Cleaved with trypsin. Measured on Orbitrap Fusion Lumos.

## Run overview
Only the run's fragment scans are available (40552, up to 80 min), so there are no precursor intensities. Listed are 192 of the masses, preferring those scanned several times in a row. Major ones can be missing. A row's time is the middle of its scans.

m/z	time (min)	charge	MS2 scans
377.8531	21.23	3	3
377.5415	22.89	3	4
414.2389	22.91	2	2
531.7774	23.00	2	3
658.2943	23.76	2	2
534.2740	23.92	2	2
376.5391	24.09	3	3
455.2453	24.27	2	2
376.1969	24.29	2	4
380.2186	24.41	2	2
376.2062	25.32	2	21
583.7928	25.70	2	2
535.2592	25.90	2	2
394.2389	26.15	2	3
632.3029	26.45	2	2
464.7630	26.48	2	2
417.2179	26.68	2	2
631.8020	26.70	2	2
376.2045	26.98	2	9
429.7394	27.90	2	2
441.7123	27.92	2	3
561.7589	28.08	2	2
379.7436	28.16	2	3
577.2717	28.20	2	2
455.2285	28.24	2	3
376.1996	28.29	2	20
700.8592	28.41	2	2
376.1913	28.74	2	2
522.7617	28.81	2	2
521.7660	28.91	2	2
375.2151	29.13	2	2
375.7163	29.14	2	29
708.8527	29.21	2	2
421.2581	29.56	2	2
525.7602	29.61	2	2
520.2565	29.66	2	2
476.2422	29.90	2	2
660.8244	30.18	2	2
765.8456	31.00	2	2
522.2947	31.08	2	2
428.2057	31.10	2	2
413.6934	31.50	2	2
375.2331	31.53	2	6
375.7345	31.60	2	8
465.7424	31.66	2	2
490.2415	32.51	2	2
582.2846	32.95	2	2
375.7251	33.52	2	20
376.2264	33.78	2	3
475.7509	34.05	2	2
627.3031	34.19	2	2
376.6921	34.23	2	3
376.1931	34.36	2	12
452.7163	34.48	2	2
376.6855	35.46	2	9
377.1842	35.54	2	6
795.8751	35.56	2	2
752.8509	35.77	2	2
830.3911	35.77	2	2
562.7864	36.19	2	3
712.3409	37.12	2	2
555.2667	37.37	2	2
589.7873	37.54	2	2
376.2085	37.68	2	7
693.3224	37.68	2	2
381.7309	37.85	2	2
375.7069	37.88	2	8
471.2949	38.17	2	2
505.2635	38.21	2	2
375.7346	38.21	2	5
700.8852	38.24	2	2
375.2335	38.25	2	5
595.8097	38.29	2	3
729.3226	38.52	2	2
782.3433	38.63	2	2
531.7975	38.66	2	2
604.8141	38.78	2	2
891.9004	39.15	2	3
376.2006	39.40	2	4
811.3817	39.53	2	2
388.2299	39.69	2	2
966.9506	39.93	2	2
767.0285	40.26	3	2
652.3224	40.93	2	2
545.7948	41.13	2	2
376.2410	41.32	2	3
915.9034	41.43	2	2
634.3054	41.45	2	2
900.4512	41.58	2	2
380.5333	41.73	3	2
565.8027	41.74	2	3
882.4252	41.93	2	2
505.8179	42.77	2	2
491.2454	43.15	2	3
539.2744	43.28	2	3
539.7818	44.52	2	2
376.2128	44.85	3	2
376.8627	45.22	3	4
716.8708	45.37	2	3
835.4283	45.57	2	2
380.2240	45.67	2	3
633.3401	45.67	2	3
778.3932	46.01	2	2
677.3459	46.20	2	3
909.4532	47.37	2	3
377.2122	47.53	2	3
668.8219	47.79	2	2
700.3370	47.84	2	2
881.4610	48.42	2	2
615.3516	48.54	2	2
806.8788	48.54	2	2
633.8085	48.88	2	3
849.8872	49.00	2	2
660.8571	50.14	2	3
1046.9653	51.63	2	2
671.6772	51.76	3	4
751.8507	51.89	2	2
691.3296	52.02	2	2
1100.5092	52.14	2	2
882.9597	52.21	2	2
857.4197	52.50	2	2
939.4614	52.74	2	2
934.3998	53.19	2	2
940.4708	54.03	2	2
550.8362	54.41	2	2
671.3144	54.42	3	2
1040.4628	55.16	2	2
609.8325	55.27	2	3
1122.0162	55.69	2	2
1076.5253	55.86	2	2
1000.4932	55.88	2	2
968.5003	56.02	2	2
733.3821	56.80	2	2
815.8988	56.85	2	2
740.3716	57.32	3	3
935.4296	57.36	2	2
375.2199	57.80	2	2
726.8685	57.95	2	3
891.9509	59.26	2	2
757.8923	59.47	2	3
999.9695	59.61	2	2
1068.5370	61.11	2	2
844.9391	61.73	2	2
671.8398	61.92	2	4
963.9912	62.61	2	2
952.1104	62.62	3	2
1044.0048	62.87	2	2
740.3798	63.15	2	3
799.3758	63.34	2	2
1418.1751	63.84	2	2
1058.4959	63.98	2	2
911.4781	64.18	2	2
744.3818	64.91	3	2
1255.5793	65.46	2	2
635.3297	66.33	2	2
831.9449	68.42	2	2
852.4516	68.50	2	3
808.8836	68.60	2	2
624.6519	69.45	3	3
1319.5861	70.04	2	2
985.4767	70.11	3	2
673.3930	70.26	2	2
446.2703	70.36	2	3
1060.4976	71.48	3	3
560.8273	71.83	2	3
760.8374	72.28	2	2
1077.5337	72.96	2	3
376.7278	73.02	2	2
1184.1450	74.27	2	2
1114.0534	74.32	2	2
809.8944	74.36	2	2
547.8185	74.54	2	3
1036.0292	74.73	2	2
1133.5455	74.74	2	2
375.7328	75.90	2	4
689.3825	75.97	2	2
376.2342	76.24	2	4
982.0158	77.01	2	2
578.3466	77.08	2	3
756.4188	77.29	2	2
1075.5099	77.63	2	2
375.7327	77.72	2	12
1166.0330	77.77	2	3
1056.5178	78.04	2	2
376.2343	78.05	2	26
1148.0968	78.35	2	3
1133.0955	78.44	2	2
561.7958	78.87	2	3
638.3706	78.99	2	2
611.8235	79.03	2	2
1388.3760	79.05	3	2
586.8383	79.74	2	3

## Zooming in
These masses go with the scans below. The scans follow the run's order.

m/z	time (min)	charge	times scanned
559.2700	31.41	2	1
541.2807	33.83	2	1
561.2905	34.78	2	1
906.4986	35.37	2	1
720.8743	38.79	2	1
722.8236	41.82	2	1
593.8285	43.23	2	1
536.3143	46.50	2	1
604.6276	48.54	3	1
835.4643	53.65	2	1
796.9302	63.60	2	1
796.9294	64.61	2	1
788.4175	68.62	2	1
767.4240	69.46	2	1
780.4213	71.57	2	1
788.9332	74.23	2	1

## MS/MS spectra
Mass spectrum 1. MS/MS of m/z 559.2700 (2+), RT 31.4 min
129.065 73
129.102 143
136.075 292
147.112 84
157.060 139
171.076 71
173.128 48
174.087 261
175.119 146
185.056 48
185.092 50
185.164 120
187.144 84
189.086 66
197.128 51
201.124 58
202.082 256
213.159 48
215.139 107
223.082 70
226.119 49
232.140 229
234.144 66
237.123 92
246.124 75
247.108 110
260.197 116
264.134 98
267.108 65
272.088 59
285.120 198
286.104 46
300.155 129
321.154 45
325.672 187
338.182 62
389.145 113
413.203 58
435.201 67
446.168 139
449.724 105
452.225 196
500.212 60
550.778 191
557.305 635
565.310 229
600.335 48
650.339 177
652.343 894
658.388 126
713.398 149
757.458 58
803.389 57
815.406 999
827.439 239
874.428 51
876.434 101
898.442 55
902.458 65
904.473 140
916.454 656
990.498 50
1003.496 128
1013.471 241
Fragment ions: 175.119 y1 +R | 338.182 y2 +Y | 452.225 y3 +N | 565.310 y4 +L | 652.343 y5 +S | 815.406 y6 +Y | 916.454 y7 +T | 1003.496 y8 +S | 202.082 b2 +NS | 321.154 y2-NH3 | 435.201 y3-NH3 | 898.442 y7-H2O | 449.724 y7-H2O++ | 185.056 b2-NH3 | 285.120 b3-H2O | 286.104 b3-NH3 | 174.087 a2 | 171.076 internal-ST-H2O | 173.128 internal-SL-CO | 189.086 internal-ST | 201.124 internal-SL | 136.075 Imm-Y
Sequence: NSTYSLNYR
Confidence: 0.99
Other contenders: n/a

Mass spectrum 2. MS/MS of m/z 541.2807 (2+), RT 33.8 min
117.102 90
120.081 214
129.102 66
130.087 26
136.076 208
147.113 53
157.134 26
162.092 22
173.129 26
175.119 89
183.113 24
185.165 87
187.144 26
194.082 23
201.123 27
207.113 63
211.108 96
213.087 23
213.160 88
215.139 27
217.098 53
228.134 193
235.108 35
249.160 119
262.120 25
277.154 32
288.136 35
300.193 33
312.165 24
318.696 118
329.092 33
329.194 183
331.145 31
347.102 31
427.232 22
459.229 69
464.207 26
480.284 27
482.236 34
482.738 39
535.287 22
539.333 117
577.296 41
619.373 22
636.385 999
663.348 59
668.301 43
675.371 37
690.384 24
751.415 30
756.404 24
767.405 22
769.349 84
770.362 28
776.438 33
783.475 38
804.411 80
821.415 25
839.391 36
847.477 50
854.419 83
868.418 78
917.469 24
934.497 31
Fragment ions: 175.119 y1 +R | 329.194 y3 +PG | 539.333 y5 +PI | 636.385 y6 +P | 318.696 y6++ | 751.415 y7 +D | 854.419 y8 +C | 228.134 b2 +VQ | 331.145 b3 +C | 312.165 y3-NH3 | 482.738 y9-H2O++ | 211.108 b2-NH3 | 213.087 internal-DP | 347.102 internal-QCD
Sequence: VQCDPPIPGR
Confidence: 0.99
Other contenders: n/a

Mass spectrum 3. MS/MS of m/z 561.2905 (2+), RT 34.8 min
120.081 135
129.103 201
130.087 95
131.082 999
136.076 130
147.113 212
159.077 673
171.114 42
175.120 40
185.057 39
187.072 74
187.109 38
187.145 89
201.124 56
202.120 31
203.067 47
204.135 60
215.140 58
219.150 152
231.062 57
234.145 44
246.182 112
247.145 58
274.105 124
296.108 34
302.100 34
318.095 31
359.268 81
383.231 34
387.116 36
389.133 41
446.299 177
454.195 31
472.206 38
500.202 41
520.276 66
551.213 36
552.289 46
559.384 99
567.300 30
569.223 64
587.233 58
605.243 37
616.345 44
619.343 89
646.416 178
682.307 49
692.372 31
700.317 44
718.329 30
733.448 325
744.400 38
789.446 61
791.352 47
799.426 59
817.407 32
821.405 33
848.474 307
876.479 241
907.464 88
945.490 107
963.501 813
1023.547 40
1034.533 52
Fragment ions: 147.113 y1 +K | 246.182 y2 +V | 359.268 y3 +L | 446.299 y4 +S | 559.384 y5 +L | 646.416 y6 +S | 733.448 y7 +S | 848.474 y8 +D | 963.501 y9 +D | 1034.533 y10 +A | 159.077 b2 +SA | 274.105 b3 +D | 389.133 b4 +D | 129.103 y1-H2O | 130.087 y1-NH3 | 945.490 y9-H2O | 131.082 a2 | 552.289 prec-H2O++ | 185.057 internal-DS-H2O | 187.072 internal-AD | 201.124 internal-SL | 203.067 internal-DS | 231.062 internal-DD | 302.100 internal-ADD | 318.095 internal-DDS
Sequence: SADDSSLSLVK
Confidence: 0.99
Other contenders: n/a

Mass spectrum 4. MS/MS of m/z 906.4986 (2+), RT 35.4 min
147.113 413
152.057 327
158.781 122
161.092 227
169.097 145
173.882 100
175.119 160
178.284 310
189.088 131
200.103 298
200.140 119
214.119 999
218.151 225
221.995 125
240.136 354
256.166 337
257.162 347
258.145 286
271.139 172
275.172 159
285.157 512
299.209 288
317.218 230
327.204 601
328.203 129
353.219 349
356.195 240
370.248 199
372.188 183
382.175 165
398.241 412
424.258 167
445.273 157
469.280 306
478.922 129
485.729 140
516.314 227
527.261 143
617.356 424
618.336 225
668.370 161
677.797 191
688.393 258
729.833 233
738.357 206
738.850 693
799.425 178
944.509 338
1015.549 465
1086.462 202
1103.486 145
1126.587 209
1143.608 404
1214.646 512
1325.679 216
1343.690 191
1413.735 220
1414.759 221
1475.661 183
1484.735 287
Fragment ions: 147.113 y1 +K | 218.151 y2 +A | 317.218 y3 +V | 445.273 y4 +Q | 516.314 y5 +A | 617.356 y6 +T | 688.393 y7 +A | 944.509 y9 +QQ | 1015.549 y10 +A | 1143.608 y11 +Q | 1214.646 y12 +A | 799.425 y16++ | 214.119 b3 +AAA | 668.370 b8 | 200.140 y2-H2O | 299.209 y3-H2O | 1126.587 y11-NH3 | 256.166 internal-AAL | 271.139 internal-AAQ | 327.204 internal-AALA | 372.188 internal-QATA
Sequence: AAAQAALAQAQQATAQVAK with an M+1 precursor
Confidence: 0.98
Other contenders: n/a

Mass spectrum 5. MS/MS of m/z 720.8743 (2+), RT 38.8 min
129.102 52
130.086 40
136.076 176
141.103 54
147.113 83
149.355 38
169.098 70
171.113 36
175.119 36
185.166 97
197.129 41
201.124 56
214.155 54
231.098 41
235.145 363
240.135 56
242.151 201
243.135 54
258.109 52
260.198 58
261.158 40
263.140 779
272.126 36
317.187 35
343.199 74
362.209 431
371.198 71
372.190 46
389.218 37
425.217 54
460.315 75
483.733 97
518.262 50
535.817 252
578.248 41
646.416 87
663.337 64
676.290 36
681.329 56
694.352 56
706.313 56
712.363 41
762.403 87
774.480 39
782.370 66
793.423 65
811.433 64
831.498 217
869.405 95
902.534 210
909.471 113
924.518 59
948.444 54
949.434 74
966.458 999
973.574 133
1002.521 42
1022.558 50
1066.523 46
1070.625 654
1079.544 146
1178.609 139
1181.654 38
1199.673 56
Fragment ions: 147.113 y1 +K | 261.158 y2 +N | 389.218 y3 +Q | 518.262 y4 +E | 681.329 y5 +Y | 782.370 y6 +T | 869.405 y7 +S | 966.458 y8 +P | 483.733 y8++ | 1079.544 y9 +I | 1178.609 y10 +V | 263.140 b2 +YV | 362.209 b3 +V | 129.102 y1-H2O | 130.086 y1-NH3 | 372.190 y3-NH3 | 948.444 y8-H2O | 949.434 y8-NH3 | 235.145 a2 | 712.363 prec-NH3++ | 258.109 internal-EQ | 578.248 internal-PSTYE | 706.313 internal-PSTYEQ | 136.076 Imm-Y
Sequence: YVVIPSTYEQNK
Confidence: 0.99
Other contenders: n/a

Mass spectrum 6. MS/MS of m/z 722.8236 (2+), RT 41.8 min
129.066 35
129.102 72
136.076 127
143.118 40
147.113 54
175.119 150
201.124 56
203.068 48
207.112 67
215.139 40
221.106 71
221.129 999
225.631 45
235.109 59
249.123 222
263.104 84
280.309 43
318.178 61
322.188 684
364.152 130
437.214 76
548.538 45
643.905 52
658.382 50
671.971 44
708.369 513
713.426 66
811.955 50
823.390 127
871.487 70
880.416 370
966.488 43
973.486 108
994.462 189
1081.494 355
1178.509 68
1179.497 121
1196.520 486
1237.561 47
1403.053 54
Fragment ions: 175.119 y1 +R | 322.188 y2 +F | 437.214 y3 +D | 708.369 y6 +GTI | 823.390 y7 +D | 880.416 y8 +G | 994.462 y9 +N | 1081.494 y10 +S | 1196.520 y11 +D | 249.123 b2 +TF | 364.152 b3 +D | 1178.509 y11-H2O | 1179.497 y11-NH3 | 221.129 a2 | 203.068 internal-DS | 215.139 internal-TI | 235.109 internal-FD-CO | 263.104 internal-FD
Sequence: TFDSNGDGTIDFR
Confidence: 0.99
Other contenders: n/a

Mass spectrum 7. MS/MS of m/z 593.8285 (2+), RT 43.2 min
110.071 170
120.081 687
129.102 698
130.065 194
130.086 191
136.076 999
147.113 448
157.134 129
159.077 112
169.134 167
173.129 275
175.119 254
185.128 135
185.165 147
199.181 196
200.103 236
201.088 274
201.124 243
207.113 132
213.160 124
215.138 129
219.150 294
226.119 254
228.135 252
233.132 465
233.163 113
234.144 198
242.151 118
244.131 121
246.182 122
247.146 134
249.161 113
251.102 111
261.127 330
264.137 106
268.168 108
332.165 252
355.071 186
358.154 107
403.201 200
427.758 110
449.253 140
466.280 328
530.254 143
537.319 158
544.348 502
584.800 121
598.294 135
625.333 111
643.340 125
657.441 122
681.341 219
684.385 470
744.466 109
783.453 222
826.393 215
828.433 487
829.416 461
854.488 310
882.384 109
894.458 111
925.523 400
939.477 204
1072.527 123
Fragment ions: 175.119 y1 +R | 466.280 y4 +PPP | 537.319 y5 +A | 684.385 y6 +F | 783.453 y7 +V | 854.488 y8 +A | 925.523 y9 +A | 261.127 b2 +M(ox)L | 332.165 b3 +A | 403.201 b4 +A | 449.253 y4-NH3 | 268.168 b3-CH4SO | 233.132 a2 | 242.151 internal-AAV | 120.081 Imm-F
Sequence: M(ox)LAAVFAPPPR with an M+1 precursor
Confidence: 0.99
Other contenders: n/a

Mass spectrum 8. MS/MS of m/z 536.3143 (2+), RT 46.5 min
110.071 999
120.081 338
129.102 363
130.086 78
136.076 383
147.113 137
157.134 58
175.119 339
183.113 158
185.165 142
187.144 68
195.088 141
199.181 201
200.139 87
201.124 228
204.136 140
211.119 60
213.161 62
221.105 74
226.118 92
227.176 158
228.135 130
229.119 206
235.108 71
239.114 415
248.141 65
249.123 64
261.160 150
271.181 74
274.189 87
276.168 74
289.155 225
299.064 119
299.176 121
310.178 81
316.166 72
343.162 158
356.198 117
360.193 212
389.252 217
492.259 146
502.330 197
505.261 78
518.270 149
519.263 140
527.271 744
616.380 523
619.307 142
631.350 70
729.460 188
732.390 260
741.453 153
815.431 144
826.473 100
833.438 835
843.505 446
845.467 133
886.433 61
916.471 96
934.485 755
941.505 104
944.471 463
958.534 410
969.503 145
Fragment ions: 175.119 y1 +R | 276.168 y2 +T | 389.252 y3 +L | 616.380 y5 +NI | 729.460 y6 +L | 843.505 y7 +N | 958.534 y8 +D | 229.119 b2 +LD | 343.162 b3 +N | 826.473 y7-NH3 | 941.505 y8-NH3 | 201.124 a2
Sequence: LDNLNILTR
Confidence: 0.99
Other contenders: n/a

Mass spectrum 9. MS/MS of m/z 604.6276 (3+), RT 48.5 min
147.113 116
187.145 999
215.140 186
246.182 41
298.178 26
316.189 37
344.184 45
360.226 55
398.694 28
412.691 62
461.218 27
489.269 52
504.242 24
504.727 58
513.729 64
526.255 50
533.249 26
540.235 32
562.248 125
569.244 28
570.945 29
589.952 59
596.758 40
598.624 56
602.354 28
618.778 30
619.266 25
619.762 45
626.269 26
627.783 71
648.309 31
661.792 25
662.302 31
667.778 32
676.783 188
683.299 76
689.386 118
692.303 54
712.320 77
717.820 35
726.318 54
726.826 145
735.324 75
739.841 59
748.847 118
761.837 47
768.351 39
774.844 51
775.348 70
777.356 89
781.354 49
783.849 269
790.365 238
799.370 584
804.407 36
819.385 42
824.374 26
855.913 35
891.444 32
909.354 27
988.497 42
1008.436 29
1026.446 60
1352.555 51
Fragment ions: 147.113 y1 +K | 246.182 y2 +V | 360.226 y3 +N | 489.269 y4 +E | 602.354 y5 +I | 689.386 y6 +S | 804.407 y7 +D | 891.444 y8 +S | 988.497 y9 +P | 692.303 y12++ +E(ca)VE | 748.847 y13++ +L | 799.370 y14++ +T | 533.249 y14+++ | 855.913 y15++ +I | 570.945 y15+++ | 215.140 b2 +TI | 316.189 b3 +T | 824.374 b7 | 683.299 y12-H2O++ | 739.841 y13-H2O++ | 790.365 y14-H2O++ | 298.178 b3-H2O | 187.145 a2 | 598.624 prec-H2O+++
Sequence: TITLEVEPSDSIENVK and a calcium ion in place of two protons (+37.947 Da), position not fixed by the fragments
Confidence: 0.90
Other contenders: n/a

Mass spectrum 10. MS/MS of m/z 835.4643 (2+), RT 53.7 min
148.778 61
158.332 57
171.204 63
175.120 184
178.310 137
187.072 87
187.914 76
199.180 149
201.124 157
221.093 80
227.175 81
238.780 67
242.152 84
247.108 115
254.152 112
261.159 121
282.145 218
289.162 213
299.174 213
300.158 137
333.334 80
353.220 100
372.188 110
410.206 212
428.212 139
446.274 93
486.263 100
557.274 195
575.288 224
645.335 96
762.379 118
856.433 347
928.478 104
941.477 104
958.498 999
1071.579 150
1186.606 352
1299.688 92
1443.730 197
Fragment ions: 175.120 y1 +R | 446.274 y4 +AVT | 762.379 y7 +SND | 958.498 y9 +PV | 1071.579 y10 +L | 1186.606 y11 +D | 1299.688 y12 +I | 1443.730 y14 +GS | 227.175 b2 +IL | 941.477 y9-NH3 | 353.220 b4-H2O | 199.180 a2 | 187.072 internal-DA | 201.124 internal-SI
Sequence: ILGSIDLPVSNDAVTR
Confidence: 0.99
Other contenders: n/a

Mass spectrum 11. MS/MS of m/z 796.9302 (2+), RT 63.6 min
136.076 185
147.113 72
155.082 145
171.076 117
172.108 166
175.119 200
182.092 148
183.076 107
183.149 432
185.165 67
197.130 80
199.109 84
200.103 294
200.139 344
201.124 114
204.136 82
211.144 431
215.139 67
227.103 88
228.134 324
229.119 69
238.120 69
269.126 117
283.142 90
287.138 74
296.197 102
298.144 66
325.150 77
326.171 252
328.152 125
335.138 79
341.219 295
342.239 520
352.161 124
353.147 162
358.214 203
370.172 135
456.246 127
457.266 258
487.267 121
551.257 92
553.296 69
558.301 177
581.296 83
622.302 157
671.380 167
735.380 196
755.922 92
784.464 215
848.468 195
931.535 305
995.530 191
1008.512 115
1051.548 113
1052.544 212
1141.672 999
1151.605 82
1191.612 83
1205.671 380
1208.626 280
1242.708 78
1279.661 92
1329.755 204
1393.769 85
Fragment ions: 175.119 y1 +R | 551.257 y5 | 622.302 y6 +A | 735.380 y7 +L | 848.468 y8 +L | 995.530 y9 +F | 1205.671 y11 +PI | 1393.769 y13 +ST | 200.103 b2 +QA | 287.138 b3 +S | 558.301 y6-CH4SO | 671.380 y7-CH4SO | 784.464 y8-CH4SO | 931.535 y9-CH4SO | 1141.672 y11-CH4SO | 1329.755 y13-CH4SO | 182.092 b2-H2O | 183.076 b2-NH3 | 269.126 b3-H2O | 370.172 b4-H2O | 581.296 b6-NH3 | 172.108 a2 | 358.214 internal-PIF
Sequence: QASTPIFLLATAGM(ox)R
Confidence: 0.99
Other contenders: n/a

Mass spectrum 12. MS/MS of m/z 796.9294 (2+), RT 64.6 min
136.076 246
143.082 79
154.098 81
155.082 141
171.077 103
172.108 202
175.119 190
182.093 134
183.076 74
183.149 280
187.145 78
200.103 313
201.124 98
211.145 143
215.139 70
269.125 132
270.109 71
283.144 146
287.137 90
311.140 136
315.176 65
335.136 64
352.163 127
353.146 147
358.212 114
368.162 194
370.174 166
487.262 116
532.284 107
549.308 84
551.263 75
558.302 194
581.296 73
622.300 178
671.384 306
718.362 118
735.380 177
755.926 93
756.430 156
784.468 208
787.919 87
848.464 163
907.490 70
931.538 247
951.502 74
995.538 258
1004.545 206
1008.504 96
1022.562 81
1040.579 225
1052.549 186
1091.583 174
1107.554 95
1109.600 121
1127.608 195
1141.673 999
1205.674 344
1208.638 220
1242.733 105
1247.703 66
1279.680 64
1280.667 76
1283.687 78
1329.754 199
The same precursor as scan 11. The peaks in common include scan 11's b3, y1, y5, y6, y7, y8, y9 and y11.
Fragment ions: 175.119 y1 +R | 551.263 y5 | 622.300 y6 +A | 735.380 y7 +L | 848.464 y8 +L | 995.538 y9 +F | 1205.674 y11 +PI | 200.103 b2 +QA | 287.137 b3 +S | 315.176 y3-CH4SO | 487.262 y5-CH4SO | 558.302 y6-CH4SO | 671.384 y7-CH4SO | 718.362 y7-NH3 | 784.468 y8-CH4SO | 931.538 y9-CH4SO | 1091.583 y10-NH3 | 1141.673 y11-CH4SO | 1329.754 y13-CH4SO | 182.093 b2-H2O | 183.076 b2-NH3 | 269.125 b3-H2O | 270.109 b3-NH3 | 370.174 b4-H2O | 581.296 b6-NH3 | 172.108 a2 | 787.919 prec-H2O++ | 358.212 internal-PIF
Sequence: QASTPIFLLATAGM(ox)R
Confidence: 0.99
Other contenders: n/a

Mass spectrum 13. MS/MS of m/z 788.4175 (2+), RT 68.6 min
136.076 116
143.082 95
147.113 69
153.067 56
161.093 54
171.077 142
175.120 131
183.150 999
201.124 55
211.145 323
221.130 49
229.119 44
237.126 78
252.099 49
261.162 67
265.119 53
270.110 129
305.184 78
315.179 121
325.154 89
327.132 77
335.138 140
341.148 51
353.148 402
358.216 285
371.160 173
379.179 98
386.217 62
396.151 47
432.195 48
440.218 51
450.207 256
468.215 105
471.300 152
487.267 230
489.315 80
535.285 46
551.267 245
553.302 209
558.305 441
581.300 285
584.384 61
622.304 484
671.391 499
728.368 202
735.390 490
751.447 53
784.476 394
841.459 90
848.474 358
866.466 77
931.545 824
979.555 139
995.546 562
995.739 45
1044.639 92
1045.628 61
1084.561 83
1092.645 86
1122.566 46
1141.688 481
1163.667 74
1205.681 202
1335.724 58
Compared with scan 12, this peptide measures about 17.02 Da lighter. Shared peaks include that scan's y1, y5, y6, y7, y8, y9 and y11. Shifted by that mass: scan 12's b3 to 270.110.
Fragment ions: 175.120 y1 +R | 379.179 y3 +GM(ox) | 551.267 y5 +TA | 622.304 y6 +A | 735.390 y7 +L | 848.474 y8 +L | 995.546 y9 +F | 1205.681 y11 +PI | 270.110 b3 +(pyro)-QAS | 371.160 b4 +T | 468.215 b5 +P | 581.300 b6 +I | 728.368 b7 +F | 841.459 b8 +L | 315.179 y3-CH4SO | 386.217 y4-CH4SO | 487.267 y5-CH4SO | 558.305 y6-CH4SO | 671.391 y7-CH4SO | 784.476 y8-CH4SO | 931.545 y9-CH4SO | 1141.688 y11-CH4SO | 252.099 b3-H2O | 353.148 b4-H2O | 450.207 b5-H2O | 440.218 a5 | 553.302 a6 | 358.216 internal-PIF | 471.300 internal-PIFL | 584.384 internal-PIFLL
Sequence: (pyro)-QASTPIFLLATAGM(ox)R
Confidence: 0.99
Other contenders: n/a

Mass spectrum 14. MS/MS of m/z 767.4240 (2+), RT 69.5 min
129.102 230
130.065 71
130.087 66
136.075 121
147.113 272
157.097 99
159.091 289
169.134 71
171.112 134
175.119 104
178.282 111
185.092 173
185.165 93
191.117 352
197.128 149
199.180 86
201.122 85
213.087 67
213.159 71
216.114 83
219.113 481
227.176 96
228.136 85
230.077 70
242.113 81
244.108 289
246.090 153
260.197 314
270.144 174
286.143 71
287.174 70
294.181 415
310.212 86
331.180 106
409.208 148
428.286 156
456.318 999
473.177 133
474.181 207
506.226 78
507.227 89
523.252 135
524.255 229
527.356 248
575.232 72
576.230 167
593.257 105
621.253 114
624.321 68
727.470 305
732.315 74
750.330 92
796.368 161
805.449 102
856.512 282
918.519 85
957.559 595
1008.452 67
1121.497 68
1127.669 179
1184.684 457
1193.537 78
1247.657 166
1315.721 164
Fragment ions: 147.113 y1 +K | 260.197 y2 +L | 456.318 y4 +PV | 527.356 y5 +A | 727.470 y7 +SL | 856.512 y8 +E | 957.559 y9 +T | 1127.669 y11 +GL | 1184.684 y12 +G | 1315.721 y13 +M | 219.113 b2 +FA | 129.102 y1-H2O | 130.087 y1-NH3 | 191.117 a2 | 169.134 internal-PV-CO | 171.112 internal-GL | 185.165 internal-VL-CO | 197.128 internal-PV | 201.122 internal-SL | 213.159 internal-VL | 228.136 internal-GGL | 246.090 internal-MGG | 310.212 internal-PVL
Sequence: FAMGGLTESLAPVLK
Confidence: 0.99
Other contenders: n/a

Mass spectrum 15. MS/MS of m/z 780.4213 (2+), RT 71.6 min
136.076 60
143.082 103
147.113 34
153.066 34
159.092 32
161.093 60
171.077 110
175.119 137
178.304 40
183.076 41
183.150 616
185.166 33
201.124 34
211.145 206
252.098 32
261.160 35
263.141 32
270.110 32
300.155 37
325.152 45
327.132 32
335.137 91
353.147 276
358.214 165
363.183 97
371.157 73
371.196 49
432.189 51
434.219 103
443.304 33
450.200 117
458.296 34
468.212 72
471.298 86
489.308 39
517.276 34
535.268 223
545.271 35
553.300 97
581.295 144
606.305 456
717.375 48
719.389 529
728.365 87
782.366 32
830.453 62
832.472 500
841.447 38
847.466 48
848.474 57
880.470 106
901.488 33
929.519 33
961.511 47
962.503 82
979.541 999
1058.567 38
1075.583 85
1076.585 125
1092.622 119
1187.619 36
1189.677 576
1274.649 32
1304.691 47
Compared with scan 13, the neutral mass is about 15.99 Da lighter. Recurring here: that scan's b3, b4, b5, b6, b7, b8 and y1. Moved by the same mass: scan 13's y3 to 363.183, y5 to 535.268, y6 to 606.305, y7 to 719.389, y8 to 832.472.
Fragment ions: 175.119 y1 +R | 363.183 y3 +GM | 434.219 y4 +A | 535.268 y5 +T | 606.305 y6 +A | 719.389 y7 +L | 832.472 y8 +L | 979.541 y9 +F | 1092.622 y10 +I | 1189.677 y11 +P | 183.076 b2 +(pyro)-QA | 270.110 b3 +S | 371.157 b4 +T | 468.212 b5 +P | 581.295 b6 +I | 728.365 b7 +F | 841.447 b8 +L | 252.098 b3-H2O | 353.147 b4-H2O | 450.200 b5-H2O | 553.300 a6 | 183.150 internal-PI-CO | 211.145 internal-PI | 261.160 internal-IF | 358.214 internal-PIF | 471.298 internal-PIFL
Sequence: (pyro)-QASTPIFLLATAGMR
Confidence: 0.99
Other contenders: n/a

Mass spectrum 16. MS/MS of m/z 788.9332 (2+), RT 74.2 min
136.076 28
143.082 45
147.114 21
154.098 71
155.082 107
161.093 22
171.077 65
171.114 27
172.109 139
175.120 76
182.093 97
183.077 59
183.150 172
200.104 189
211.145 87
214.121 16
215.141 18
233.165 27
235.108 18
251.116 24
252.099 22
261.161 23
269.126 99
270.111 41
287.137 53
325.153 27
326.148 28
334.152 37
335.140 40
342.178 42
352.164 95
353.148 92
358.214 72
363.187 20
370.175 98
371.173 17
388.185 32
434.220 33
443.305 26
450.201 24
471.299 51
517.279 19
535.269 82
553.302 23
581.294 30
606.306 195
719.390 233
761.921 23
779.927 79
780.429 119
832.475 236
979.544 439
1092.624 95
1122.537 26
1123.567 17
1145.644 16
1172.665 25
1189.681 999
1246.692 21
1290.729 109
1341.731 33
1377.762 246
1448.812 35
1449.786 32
Compared with scan 12, this peptide measures about 15.99 Da lighter. The peaks in common include scan 12's b2, b3 and y1. Shifted by that mass: scan 12's y5 to 535.269, y6 to 606.306, y7 to 719.390, y8 to 832.475, y9 to 979.544.
Fragment ions: 175.120 y1 +R | 363.187 y3 +GM | 434.220 y4 +A | 535.269 y5 +T | 606.306 y6 +A | 719.390 y7 +L | 832.475 y8 +L | 979.544 y9 +F | 1092.624 y10 +I | 1189.681 y11 +P | 1290.729 y12 +T | 1377.762 y13 +S | 1448.812 y14 +A | 200.104 b2 +QA | 287.137 b3 +S | 388.185 b4 +T | 1172.665 y11-NH3 | 182.093 b2-H2O | 183.077 b2-NH3 | 269.126 b3-H2O | 270.111 b3-NH3 | 370.175 b4-H2O | 581.294 b6-NH3 | 172.109 a2 | 779.927 prec-H2O++ | 183.150 internal-PI-CO | 211.145 internal-PI | 233.165 internal-IF-CO | 261.161 internal-IF | 358.214 internal-PIF | 471.299 internal-PIFL | 780.429 prec-H2O++ 13C
Sequence: QASTPIFLLATAGMR
Confidence: 0.99
Other contenders: n/a

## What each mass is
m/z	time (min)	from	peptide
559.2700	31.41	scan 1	NSTYSLNYR
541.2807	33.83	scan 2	VQCDPPIPGR
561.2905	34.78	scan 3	SADDSSLSLVK
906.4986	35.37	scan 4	AAAQAALAQAQQATAQVAK with an M+1 precursor
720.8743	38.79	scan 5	YVVIPSTYEQNK
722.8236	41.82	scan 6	TFDSNGDGTIDFR
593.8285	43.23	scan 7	M(ox)LAAVFAPPPR with an M+1 precursor
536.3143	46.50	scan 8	LDNLNILTR
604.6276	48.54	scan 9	TITLEVEPSDSIENVK with a calcium ion in place of two protons (+37.947 Da) (unlocalised)
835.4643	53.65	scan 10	ILGSIDLPVSNDAVTR
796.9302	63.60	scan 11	QASTPIFLLATAGM(ox)R
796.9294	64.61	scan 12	QASTPIFLLATAGM(ox)R
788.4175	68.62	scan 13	(pyro)-QASTPIFLLATAGM(ox)R
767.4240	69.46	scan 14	FAMGGLTESLAPVLK
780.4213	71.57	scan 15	(pyro)-QASTPIFLLATAGMR
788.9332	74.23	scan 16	QASTPIFLLATAGMR